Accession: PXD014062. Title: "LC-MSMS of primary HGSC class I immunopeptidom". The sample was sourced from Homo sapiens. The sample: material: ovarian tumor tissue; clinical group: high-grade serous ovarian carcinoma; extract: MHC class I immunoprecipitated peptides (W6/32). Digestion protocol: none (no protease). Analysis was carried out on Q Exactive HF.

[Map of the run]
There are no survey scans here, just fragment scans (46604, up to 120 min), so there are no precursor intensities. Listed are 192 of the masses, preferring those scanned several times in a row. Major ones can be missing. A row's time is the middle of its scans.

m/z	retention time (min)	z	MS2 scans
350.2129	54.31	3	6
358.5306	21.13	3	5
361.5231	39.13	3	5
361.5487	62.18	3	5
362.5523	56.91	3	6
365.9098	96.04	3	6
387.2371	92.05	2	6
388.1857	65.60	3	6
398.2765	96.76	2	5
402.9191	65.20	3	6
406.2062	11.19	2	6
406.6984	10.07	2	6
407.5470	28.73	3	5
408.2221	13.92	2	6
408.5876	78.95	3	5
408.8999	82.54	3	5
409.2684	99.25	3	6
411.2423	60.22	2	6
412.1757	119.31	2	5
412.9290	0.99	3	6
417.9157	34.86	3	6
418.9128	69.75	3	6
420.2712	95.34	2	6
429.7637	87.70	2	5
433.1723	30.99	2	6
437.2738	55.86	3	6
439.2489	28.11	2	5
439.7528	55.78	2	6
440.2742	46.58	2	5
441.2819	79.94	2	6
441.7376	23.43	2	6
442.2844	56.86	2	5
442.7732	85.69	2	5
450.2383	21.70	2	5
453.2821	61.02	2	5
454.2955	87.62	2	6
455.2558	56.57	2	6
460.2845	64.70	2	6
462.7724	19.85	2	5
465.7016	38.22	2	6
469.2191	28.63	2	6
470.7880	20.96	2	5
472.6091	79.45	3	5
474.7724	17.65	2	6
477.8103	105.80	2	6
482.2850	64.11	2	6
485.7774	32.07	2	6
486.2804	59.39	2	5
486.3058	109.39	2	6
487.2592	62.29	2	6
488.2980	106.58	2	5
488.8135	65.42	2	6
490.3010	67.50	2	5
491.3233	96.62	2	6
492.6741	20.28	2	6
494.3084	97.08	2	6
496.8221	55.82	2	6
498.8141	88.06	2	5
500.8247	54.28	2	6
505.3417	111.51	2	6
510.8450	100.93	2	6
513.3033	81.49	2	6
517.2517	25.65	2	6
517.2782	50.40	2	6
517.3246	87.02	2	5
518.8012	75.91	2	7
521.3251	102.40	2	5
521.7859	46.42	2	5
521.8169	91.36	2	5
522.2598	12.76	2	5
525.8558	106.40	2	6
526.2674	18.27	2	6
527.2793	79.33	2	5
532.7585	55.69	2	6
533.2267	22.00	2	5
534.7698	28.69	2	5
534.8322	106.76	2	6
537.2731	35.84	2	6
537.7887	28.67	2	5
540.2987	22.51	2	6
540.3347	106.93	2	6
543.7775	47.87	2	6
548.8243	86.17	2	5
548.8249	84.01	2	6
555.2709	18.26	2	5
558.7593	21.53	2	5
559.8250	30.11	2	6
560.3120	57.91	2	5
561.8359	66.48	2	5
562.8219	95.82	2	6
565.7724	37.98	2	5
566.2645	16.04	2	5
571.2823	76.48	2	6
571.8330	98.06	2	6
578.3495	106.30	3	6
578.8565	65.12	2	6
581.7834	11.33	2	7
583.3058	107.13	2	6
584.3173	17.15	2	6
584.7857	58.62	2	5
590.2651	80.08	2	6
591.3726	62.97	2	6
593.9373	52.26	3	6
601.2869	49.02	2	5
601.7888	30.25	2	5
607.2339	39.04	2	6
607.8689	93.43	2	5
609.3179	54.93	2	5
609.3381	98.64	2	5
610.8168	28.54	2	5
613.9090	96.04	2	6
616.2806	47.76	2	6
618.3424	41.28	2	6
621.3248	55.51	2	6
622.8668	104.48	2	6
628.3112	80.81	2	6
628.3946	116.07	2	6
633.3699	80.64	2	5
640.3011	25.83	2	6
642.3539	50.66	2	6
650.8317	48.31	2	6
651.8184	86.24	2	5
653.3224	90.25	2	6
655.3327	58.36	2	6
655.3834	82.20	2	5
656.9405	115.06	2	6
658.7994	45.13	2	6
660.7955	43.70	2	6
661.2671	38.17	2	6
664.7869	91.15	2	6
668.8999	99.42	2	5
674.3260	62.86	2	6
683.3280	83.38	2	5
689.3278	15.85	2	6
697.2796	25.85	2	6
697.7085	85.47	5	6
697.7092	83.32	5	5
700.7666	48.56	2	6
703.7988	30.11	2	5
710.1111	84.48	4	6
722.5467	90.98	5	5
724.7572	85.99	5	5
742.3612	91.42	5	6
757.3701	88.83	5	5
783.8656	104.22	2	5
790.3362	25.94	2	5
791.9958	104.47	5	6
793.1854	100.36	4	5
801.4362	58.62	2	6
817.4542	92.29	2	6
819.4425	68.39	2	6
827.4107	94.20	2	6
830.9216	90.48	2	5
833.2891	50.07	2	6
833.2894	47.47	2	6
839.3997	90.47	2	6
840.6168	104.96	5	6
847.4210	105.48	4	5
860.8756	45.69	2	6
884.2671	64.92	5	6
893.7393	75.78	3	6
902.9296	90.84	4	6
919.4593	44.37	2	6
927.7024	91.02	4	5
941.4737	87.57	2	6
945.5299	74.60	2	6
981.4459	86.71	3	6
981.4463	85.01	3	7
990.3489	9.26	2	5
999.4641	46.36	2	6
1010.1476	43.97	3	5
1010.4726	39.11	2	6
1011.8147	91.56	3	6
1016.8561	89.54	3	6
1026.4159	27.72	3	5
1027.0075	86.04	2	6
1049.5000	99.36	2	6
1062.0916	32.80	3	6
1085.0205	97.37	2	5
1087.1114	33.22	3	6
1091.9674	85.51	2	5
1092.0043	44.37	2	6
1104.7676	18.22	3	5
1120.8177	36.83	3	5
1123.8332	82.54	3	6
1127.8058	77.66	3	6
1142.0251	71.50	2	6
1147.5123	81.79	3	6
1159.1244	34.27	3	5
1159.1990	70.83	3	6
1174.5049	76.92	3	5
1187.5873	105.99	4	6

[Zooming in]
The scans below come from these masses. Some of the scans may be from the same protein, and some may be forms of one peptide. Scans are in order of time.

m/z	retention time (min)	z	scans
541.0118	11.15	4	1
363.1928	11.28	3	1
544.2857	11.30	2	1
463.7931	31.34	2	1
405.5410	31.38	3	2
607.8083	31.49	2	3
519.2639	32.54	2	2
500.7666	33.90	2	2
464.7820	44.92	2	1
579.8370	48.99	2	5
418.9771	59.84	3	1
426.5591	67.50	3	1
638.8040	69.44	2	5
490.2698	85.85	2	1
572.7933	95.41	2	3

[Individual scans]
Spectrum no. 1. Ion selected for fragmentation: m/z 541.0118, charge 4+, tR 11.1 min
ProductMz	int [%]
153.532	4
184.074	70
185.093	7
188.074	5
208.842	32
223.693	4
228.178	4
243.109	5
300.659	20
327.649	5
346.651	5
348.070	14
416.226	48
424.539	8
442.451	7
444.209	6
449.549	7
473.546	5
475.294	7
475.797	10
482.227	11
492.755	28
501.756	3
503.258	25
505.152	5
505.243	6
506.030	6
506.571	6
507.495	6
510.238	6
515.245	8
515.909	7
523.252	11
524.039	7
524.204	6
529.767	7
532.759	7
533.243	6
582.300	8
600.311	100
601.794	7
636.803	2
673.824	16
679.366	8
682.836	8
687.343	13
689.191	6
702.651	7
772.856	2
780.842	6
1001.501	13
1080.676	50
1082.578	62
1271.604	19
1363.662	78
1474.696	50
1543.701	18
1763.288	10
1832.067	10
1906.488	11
Suggested sequence: RQSLGHGQHGSGSGQSPSPSRG
Conf.: 0.90
Runners-up: nothing close
Annotated peaks: y4 = 416.226, y5 = 503.258, y6 = 600.311, y6(2+) = 300.659, y7 = 687.343, b6 = 679.366, b9 = 1001.501, b10(2+) = 529.767, b12(2+) = 601.794, b14(2+) = 673.824, b14(3+) = 449.549, b15 = 1474.696, y6-18 = 582.300, b13-18 = 1271.604, b16-18 = 1543.701, b16-17(2+) = 772.856

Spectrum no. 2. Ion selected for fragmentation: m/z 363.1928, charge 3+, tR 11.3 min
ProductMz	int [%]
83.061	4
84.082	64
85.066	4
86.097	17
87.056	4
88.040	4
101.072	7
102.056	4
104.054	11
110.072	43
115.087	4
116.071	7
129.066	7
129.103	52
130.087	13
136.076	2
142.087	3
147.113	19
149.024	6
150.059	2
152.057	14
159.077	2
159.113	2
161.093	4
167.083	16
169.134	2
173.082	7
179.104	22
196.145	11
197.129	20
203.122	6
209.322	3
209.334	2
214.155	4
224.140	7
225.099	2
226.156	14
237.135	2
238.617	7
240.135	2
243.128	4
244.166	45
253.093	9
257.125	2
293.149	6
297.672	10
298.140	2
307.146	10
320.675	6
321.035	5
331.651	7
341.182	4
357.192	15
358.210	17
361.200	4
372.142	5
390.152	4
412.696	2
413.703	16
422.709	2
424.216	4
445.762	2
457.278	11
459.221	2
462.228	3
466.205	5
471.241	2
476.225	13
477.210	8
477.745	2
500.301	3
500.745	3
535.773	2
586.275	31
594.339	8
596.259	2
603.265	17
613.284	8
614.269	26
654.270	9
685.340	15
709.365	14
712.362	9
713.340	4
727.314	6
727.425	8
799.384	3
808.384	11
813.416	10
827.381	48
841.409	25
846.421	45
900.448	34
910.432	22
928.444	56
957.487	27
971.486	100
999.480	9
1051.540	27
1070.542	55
Suggested sequence: QIHDHVNPK
Conf.: 0.99
Runners-up: nothing close
Annotated peaks: y1 = 147.113, y2 = 244.166, y3 = 358.210, y4 = 457.278, y5 = 594.339, y5(2+) = 297.672, y6 = 709.365, y7 = 846.421, b7(2+) = 422.709, y1-18 = 129.103, y1-17 = 130.087, y2-18 = 226.156, y3-17 = 341.182, b2-18 = 224.140, b3-18 = 361.200, b4-18 = 476.225, b4-17 = 477.210, b4-18(2+) = 238.617, b5-18 = 613.284, b5-17 = 614.269, b5-18(2+) = 307.146, b6-17 = 713.340, b7-17 = 827.381, b7-18(2+) = 413.703, b8-18(2+) = 462.228, a1 = 101.072, a2 = 214.155, precursor-18(3+) = 357.192, int HDH = 390.152, int DHVN = 466.205, immonium K-17 = 84.082, immonium L/I = 86.097, immonium N = 87.056, immonium D = 88.040, immonium H = 110.072

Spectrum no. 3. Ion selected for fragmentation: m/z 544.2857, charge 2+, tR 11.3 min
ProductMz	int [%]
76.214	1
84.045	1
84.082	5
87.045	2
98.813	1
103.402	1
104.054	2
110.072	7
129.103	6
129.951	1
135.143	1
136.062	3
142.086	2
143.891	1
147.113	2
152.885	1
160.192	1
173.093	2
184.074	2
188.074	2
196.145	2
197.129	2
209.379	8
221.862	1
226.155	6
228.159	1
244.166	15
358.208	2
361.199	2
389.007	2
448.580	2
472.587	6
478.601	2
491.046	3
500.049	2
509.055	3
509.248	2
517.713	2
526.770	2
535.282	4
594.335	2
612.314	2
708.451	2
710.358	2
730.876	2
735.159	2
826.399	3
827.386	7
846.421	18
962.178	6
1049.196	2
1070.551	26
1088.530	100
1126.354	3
The same neutral mass as scan 2, at another charge and at about the same time. The peaks in common include that scan's y1, y2, y3, y5 and y7.
Suggested sequence: QIHDHVNPK
Conf.: 0.99
Runners-up: nothing close
Annotated peaks: y1 = 147.113, y2 = 244.166, y3 = 358.208, y5 = 594.335, y7 = 846.421, y1-18 = 129.103, y2-18 = 226.155, b3-18 = 361.199, b7-18 = 826.399, b7-17 = 827.386, precursor-18(2+) = 535.282, immonium Q-17 = 84.045, immonium K-17 = 84.082, immonium H = 110.072

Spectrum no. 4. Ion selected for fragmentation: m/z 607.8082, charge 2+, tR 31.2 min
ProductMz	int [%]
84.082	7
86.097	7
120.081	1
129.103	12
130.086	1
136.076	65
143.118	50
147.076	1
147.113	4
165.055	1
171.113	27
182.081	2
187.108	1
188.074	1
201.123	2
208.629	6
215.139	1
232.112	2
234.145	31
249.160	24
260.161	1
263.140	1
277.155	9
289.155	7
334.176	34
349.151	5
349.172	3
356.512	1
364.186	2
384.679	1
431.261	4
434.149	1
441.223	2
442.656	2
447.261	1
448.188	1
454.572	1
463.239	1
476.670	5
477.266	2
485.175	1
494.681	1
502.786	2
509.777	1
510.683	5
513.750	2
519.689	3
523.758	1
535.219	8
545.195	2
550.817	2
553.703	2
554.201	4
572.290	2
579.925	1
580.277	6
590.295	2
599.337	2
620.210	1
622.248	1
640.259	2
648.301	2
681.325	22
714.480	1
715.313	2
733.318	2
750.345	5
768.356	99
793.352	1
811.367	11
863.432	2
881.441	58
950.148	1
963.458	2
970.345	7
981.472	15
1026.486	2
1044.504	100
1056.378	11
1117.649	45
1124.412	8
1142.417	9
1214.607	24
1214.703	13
Suggested sequence: AVYLSTCKDSK
Conf.: 0.99
Runners-up: nothing close
Annotated peaks: y1 = 147.113, y2 = 234.145, y3 = 349.172, y4 = 477.266, y5 = 580.277, y6 = 681.325, y7 = 768.356, y7(2+) = 384.679, y8 = 881.441, y8(2+) = 441.223, y9 = 1044.504, y10(2+) = 572.290, b2 = 171.113, b3 = 334.176, b4 = 447.261, b9 = 981.472, y1-18 = 129.103, y1-17 = 130.086, y7-18 = 750.345, y8-18 = 863.432, y9-18 = 1026.486, y9-18(2+) = 513.750, b9-18 = 963.458, a2 = 143.118, precursor = 1214.607, int LS = 201.123, int CK = 232.112, int YL-28 = 249.160, int VY = 263.140, int YL = 277.155, int YLS = 364.186, int TCKD = 448.188, immonium K-17 = 84.082, immonium L/I = 86.097, immonium Y = 136.076

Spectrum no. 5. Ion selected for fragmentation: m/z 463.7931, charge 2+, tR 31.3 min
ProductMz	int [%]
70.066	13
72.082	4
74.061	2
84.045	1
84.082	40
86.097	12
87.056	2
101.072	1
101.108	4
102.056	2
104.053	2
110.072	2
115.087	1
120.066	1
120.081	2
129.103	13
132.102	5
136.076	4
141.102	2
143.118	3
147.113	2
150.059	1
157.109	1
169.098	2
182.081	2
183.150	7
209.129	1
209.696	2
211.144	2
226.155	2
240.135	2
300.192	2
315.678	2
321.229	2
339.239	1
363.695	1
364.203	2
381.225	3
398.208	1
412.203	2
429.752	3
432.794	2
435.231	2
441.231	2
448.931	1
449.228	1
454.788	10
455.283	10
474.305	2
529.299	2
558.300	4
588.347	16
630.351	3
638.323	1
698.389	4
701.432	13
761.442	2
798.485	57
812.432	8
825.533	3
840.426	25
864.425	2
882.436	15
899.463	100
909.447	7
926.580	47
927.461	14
Suggested sequence: KPINVRVT
Conf.: 0.95
Runners-up: nothing close
Annotated peaks: y1 = 120.066, y4 = 474.305, y5 = 588.347, y6 = 701.432, y7 = 798.485, b2 = 226.155, b3 = 339.239, y1-18 = 102.056, b2-17 = 209.129, b3-18 = 321.229, a1 = 101.108, precursor-18(2+) = 454.788, precursor-17(2+) = 455.283, precursor = 926.580, immonium P = 70.066, immonium V = 72.082, immonium T = 74.061, immonium K-17 = 84.082, immonium L/I = 86.097, immonium N = 87.056

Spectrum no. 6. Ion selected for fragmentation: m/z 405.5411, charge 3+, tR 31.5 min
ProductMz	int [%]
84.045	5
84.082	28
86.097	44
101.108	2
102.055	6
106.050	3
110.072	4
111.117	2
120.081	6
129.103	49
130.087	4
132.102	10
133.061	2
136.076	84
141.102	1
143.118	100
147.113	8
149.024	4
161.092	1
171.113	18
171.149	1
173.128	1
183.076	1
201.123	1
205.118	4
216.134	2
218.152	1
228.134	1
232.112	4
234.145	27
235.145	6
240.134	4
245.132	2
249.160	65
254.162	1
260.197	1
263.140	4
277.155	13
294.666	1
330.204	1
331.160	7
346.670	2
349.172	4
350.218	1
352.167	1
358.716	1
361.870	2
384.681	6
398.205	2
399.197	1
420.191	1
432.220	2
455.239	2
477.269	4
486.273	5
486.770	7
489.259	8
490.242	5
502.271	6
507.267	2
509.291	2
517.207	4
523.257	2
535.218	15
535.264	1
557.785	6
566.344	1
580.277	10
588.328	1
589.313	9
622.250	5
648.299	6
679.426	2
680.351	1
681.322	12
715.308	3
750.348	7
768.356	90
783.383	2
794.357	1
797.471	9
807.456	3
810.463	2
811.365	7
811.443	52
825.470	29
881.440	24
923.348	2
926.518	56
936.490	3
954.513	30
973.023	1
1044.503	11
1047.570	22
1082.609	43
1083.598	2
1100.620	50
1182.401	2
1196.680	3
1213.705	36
Same neutral mass as scan 4, at another charge and at about the same time. Shared peaks include that scan's y3, y4, y5, y6, y7, y7(2+), y8 and y9.
Suggested sequence: AVYLSTCKDSK
Conf.: 0.99
Runners-up: nothing close
Annotated peaks: y1 = 147.113, y2 = 234.145, y3 = 349.172, y4 = 477.269, y5 = 580.277, y6 = 681.322, y7 = 768.356, y7(2+) = 384.681, y8 = 881.440, y9 = 1044.503, b2 = 171.113, y1-18 = 129.103, y1-17 = 130.087, y2-18 = 216.134, y3-18 = 331.160, y7-18 = 750.348, y8-18(2+) = 432.220, a2 = 143.118, int STCK = 420.191, immonium K-17 = 84.082, immonium L/I = 86.097, immonium K = 101.108, immonium Y = 136.076

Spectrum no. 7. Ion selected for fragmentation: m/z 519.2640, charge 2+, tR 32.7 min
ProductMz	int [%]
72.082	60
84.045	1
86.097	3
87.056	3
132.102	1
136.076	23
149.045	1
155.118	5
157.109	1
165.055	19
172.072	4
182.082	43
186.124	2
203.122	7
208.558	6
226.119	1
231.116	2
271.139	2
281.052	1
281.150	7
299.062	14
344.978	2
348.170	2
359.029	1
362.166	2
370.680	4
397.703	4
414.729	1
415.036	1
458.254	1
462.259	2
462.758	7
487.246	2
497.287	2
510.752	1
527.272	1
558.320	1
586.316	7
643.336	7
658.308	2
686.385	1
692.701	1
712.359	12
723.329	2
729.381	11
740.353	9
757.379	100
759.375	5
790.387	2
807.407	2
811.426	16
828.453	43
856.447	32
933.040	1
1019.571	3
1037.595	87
Suggested sequence: VMRAQGNVY
Conf.: 0.99
Runners-up: nothing close
Annotated peaks: y1 = 182.082, y2 = 281.150, y7 = 807.407, b2 = 231.116, b4 = 458.254, b5 = 586.316, b6 = 643.336, b7 = 757.379, b8 = 856.447, y7-17 = 790.387, b7-17 = 740.353, b7-17(2+) = 370.680, a2 = 203.122, a5 = 558.320, a7 = 729.381, a8 = 828.453, precursor-17(2+) = 510.752, int GN = 172.072, int GNV = 271.139, int MRAQ = 487.246, immonium V = 72.082, immonium Q-17 = 84.045, immonium N = 87.056, immonium Y = 136.076

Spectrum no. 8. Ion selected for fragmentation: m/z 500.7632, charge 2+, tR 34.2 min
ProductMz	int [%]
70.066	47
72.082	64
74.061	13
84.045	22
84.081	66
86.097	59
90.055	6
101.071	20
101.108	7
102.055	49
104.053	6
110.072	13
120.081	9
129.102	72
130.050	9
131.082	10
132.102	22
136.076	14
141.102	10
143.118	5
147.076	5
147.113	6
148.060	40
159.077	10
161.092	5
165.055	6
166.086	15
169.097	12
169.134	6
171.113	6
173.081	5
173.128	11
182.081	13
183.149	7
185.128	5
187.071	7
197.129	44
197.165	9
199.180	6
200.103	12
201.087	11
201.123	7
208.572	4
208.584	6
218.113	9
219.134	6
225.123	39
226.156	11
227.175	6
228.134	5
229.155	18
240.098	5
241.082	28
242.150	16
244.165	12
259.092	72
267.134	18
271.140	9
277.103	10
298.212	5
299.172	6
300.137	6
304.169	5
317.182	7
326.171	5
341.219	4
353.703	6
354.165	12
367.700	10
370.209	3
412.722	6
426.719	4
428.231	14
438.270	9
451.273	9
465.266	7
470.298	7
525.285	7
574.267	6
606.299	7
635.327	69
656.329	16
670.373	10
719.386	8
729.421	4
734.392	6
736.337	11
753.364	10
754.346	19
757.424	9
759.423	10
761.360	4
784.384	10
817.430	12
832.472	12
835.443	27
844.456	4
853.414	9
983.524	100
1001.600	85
Suggested sequence: KPSQGHVTF
Conf.: 0.90
Runners-up: nothing close
Annotated peaks: y1 = 166.086, y2 = 267.134, b2 = 226.156, b6 = 635.327, b7 = 734.392, b7(2+) = 367.700, b8 = 835.443, b8-18 = 817.430, a1 = 101.108, immonium P = 70.066, immonium V = 72.082, immonium T = 74.061, immonium Q-17 = 84.045, immonium K-17 = 84.081, immonium Q = 101.071, immonium H = 110.072, immonium F = 120.081

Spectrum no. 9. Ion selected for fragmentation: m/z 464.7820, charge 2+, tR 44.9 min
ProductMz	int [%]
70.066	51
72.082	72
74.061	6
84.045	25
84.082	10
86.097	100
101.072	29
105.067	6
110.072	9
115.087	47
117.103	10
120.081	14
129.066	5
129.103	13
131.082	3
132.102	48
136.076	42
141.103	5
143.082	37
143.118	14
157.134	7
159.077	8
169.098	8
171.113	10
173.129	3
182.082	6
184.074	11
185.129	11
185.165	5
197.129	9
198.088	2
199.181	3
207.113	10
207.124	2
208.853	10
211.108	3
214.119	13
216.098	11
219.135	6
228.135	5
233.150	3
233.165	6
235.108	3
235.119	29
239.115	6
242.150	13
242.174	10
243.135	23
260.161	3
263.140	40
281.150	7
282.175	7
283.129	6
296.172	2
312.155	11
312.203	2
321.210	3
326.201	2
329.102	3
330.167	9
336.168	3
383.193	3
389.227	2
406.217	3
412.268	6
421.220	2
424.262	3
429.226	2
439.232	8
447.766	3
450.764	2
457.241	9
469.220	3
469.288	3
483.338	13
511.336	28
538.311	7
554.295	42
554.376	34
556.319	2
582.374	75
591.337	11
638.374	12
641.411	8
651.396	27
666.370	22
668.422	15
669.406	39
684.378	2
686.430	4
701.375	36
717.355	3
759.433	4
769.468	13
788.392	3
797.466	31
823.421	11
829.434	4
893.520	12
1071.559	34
Suggested sequence: LARAVASQL
Conf.: 0.98
Runners-up: nothing close
Annotated peaks: y1 = 132.102, y2 = 260.161, b2 = 185.129, b4 = 412.268, b5 = 511.336, b6 = 582.374, b7 = 669.406, b8 = 797.466, y2-18 = 242.150, y2-17 = 243.135, y3-17 = 330.167, b7-18 = 651.396, b7-18(2+) = 326.201, a2 = 157.134, a5 = 483.338, a6 = 554.376, a7 = 641.411, a8 = 769.468, immonium V = 72.082, immonium Q-17 = 84.045, immonium L/I = 86.097, immonium Q = 101.072
Apparently also in the isolation window: AAAYPHTSL (2+), giving b2 = 143.082, b3 = 214.119, y2 = 219.135, y4 = 457.241, y5 = 554.295, y6 = 717.355, y7 = 788.392

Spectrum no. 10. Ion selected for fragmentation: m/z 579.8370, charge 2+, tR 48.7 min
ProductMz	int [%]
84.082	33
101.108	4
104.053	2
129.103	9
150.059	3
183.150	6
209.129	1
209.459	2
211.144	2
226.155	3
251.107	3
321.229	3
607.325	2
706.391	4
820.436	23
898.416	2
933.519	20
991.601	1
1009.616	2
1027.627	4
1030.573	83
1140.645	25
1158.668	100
Against scan 5, the neutral mass is about 232.09 Da heavier. The peaks in common include scan 5's b2. Shifted by that mass: that scan's y4 to 706.391 (y6 here), y5 to 820.436 (y7 here), y6 to 933.519 (y8 here), y7 to 1030.573 (y9 here).
Suggested sequence: KPINVRVTTM
Conf.: 0.99
Runners-up: nothing close
Annotated peaks: y1 = 150.059, y2 = 251.107, y5 = 607.325, y6 = 706.391, y7 = 820.436, y8 = 933.519, y9 = 1030.573, b2 = 226.155, b9 = 1009.616, b2-17 = 209.129, b3-18 = 321.229, b9-18 = 991.601, a1 = 101.108, precursor = 1158.668, int PI-28 = 183.150, int PI = 211.144, immonium K-17 = 84.082, immonium M = 104.053

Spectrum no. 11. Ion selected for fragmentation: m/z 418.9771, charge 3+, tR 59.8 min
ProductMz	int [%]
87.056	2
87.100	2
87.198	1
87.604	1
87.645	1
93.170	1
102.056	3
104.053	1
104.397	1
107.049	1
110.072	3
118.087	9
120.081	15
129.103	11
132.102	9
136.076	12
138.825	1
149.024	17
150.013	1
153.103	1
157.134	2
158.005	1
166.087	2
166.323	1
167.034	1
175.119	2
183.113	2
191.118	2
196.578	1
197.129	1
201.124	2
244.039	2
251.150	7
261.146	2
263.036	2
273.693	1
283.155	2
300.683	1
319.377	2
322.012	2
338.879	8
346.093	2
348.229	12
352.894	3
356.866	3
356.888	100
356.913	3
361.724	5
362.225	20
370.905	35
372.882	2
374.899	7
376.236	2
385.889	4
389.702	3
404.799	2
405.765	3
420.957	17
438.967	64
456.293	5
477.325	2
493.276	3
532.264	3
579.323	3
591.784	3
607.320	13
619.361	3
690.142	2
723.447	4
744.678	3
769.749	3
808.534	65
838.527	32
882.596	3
Suggested sequence: unknown

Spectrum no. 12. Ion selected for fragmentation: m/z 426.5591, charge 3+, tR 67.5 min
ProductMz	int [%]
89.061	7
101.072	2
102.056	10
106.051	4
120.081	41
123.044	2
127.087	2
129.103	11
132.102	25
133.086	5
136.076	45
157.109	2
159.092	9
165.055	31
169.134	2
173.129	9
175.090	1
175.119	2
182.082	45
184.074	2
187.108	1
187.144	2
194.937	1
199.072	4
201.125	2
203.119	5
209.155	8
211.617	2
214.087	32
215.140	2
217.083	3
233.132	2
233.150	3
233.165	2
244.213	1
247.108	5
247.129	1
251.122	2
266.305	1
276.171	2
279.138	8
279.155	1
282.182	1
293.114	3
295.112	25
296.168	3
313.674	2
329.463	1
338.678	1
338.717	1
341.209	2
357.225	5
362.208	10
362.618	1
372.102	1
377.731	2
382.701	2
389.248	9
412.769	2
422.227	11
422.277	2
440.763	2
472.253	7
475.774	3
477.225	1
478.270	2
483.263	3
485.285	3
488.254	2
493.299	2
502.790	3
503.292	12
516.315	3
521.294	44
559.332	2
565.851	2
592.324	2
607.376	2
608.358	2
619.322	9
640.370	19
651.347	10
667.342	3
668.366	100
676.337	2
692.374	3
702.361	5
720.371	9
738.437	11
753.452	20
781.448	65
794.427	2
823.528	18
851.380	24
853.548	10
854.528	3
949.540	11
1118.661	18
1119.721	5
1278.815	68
Suggested sequence: RQHVFLVSEY
Conf.: 0.99
Runners-up: nothing close
Annotated peaks: y1 = 182.082, b3 = 422.227, b3(2+) = 211.617, b4 = 521.294, b5 = 668.366, b6 = 781.448, b7(2+) = 440.763, y2-18 = 293.114, y8-18(2+) = 488.254, b8-18 = 949.540, a4 = 493.299, a5 = 640.370, a6 = 753.452, int VS = 187.108, int SE-18 = 199.072, int SE = 217.083, immonium Q = 101.072, immonium E = 102.056, immonium F = 120.081, immonium Y = 136.076

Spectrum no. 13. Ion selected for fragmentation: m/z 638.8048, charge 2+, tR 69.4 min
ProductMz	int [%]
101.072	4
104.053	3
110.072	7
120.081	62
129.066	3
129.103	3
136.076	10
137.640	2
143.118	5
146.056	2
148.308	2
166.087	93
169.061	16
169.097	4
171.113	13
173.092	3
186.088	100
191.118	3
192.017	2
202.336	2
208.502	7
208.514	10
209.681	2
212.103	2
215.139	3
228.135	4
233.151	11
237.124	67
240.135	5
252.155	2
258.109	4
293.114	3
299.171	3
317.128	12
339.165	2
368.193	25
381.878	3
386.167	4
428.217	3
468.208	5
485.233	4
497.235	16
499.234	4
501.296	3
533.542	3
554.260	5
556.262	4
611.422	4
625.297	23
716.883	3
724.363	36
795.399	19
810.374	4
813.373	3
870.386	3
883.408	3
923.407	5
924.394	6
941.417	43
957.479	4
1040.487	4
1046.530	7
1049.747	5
Suggested sequence: GQMPAAQEGAVAF
Conf.: 0.99
Runners-up: nothing close
Annotated peaks: y1 = 166.087, y2 = 237.124, b2 = 186.088, b3 = 317.128, b9 = 870.386, b10 = 941.417, b11 = 1040.487, b2-17 = 169.061, b10-18 = 923.407, b10-17 = 924.394, int GA = 129.066, int AV-28 = 143.118, int PA = 169.097, int AV = 171.113, int GAV = 228.135, int PAA = 240.135, int QE = 258.109, int GAVA = 299.171, int PAAQ = 368.193, int AQEG = 386.167, int PAAQE = 497.235, int PAAQEG = 554.260, immonium Q = 101.072, immonium M = 104.053, immonium F = 120.081

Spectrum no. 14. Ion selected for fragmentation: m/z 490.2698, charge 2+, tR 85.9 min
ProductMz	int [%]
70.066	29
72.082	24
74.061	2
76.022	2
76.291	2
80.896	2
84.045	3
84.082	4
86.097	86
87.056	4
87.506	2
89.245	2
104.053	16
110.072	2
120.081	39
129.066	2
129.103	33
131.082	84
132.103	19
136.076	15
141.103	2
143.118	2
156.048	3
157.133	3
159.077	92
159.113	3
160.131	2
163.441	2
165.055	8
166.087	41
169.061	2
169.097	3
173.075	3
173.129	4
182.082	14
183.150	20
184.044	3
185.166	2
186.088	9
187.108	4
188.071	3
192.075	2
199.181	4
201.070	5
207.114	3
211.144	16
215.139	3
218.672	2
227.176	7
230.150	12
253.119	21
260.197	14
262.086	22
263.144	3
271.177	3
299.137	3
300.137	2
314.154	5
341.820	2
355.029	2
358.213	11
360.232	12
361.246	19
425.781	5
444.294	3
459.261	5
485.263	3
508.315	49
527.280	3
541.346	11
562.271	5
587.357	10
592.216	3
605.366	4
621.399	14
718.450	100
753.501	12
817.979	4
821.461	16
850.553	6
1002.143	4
Suggested sequence: SACPIFTKI
Conf.: 0.99
Runners-up: nothing close
Annotated peaks: y1 = 132.103, y2 = 260.197, y3 = 361.246, y4 = 508.315, y5 = 621.399, y6 = 718.450, y7 = 821.461, b2 = 159.077, b3 = 262.086, a2 = 131.082, int CP-28 = 173.075, int PI-28 = 183.150, int CP = 201.070, int PI = 211.144, int TK = 230.150, int CPI = 314.154, int PIF = 358.213, int PIFT = 459.261, int PIFTK = 587.357, immonium P = 70.066, immonium T = 74.061, immonium K-17 = 84.082, immonium L/I = 86.097, immonium F = 120.081

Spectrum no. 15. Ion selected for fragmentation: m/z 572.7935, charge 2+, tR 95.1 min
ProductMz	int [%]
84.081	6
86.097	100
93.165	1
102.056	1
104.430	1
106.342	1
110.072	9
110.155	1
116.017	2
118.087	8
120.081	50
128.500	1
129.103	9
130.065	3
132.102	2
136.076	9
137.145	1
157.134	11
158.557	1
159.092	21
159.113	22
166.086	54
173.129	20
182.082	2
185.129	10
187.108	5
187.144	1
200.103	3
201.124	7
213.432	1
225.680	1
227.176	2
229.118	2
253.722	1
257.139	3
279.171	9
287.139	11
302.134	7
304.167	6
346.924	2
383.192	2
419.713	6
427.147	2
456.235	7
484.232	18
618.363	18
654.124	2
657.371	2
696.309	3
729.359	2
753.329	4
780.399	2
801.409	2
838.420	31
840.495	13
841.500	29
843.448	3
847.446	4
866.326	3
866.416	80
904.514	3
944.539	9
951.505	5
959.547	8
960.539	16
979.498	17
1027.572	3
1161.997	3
Suggested sequence: AQFHPDGLIF
Conf.: 0.99
Runners-up: nothing close
Annotated peaks: y1 = 166.086, y2 = 279.171, b2 = 200.103, b4 = 484.232, b6 = 696.309, b7 = 753.329, b8 = 866.416, b9 = 979.498, y7-18 = 780.399, a4 = 456.235, a8 = 838.420, a9 = 951.505, int LI = 227.176, int PDGL = 383.192, immonium L/I = 86.097, immonium H = 110.072, immonium F = 120.081

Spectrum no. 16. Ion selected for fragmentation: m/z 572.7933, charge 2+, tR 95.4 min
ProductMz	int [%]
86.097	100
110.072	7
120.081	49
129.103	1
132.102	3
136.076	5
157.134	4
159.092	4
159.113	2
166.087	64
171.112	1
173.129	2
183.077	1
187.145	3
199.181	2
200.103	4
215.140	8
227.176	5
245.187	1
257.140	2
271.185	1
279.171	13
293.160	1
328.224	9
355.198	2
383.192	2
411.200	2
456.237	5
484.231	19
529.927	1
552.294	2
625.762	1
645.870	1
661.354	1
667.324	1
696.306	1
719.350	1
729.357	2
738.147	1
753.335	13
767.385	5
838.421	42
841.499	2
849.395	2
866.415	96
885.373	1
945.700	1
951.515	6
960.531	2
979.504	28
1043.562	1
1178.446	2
The same precursor as scan 15 and at about the same time. Recurring here: scan 15's b2, b4, b6, b7, b8, b9, y1 and y2.
Suggested sequence: AQFHPDGLIF
Conf.: 0.99
Runners-up: nothing close
Annotated peaks: y1 = 166.087, y2 = 279.171, y6 = 661.354, b2 = 200.103, b4 = 484.231, b6 = 696.306, b7 = 753.335, b8 = 866.415, b9 = 979.504, b2-17 = 183.077, b8-17 = 849.395, a4 = 456.237, a8 = 838.421, int GL = 171.112, int LI-28 = 199.181, int LI = 227.176, int PDGL = 383.192, immonium L/I = 86.097, immonium H = 110.072, immonium F = 120.081

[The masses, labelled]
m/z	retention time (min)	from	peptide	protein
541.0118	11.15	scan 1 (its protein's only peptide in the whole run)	RQSLGHGQHGSGSGQSPSPSRG	HRNR, a contaminant (rests on one peptide)
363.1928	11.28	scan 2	QIHDHVNPK	IDO1
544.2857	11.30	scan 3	QIHDHVNPK	IDO1
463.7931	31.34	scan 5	KPINVRVT	EZR (or a close relative)
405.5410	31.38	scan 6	AVYLSTCKDSK	TAPBP
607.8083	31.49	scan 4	AVYLSTCKDSK	TAPBP
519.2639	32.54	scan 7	VMRAQGNVY	LMO4
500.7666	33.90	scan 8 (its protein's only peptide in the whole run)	KPSQGHVTF	ZNF549 (rests on one peptide)
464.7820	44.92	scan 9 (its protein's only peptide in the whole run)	LARAVASQL	PSMC6 (rests on one peptide)
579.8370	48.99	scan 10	KPINVRVTTM	EZR (or a close relative)
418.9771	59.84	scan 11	unassigned	-
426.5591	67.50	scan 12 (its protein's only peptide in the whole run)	RQHVFLVSEY	RNASEH2B (rests on one peptide)
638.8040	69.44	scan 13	GQMPAAQEGAVAF	TAPBP
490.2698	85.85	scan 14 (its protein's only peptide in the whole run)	SACPIFTKI	DEFB1 (rests on one peptide)
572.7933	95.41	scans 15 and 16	AQFHPDGLIF	PRPF19

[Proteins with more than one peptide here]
- Scans 4, 6 and 13: 2 peptides of Tapasin (TAPBP, O15533). These scans cover residues 226-238 and 434-444 of its 448 residues.
- Scans 5 and 10: 2 peptides of Ezrin (EZR, P15311). These scans cover residues 3-12 of its 586 residues. Each could also come from a close relative.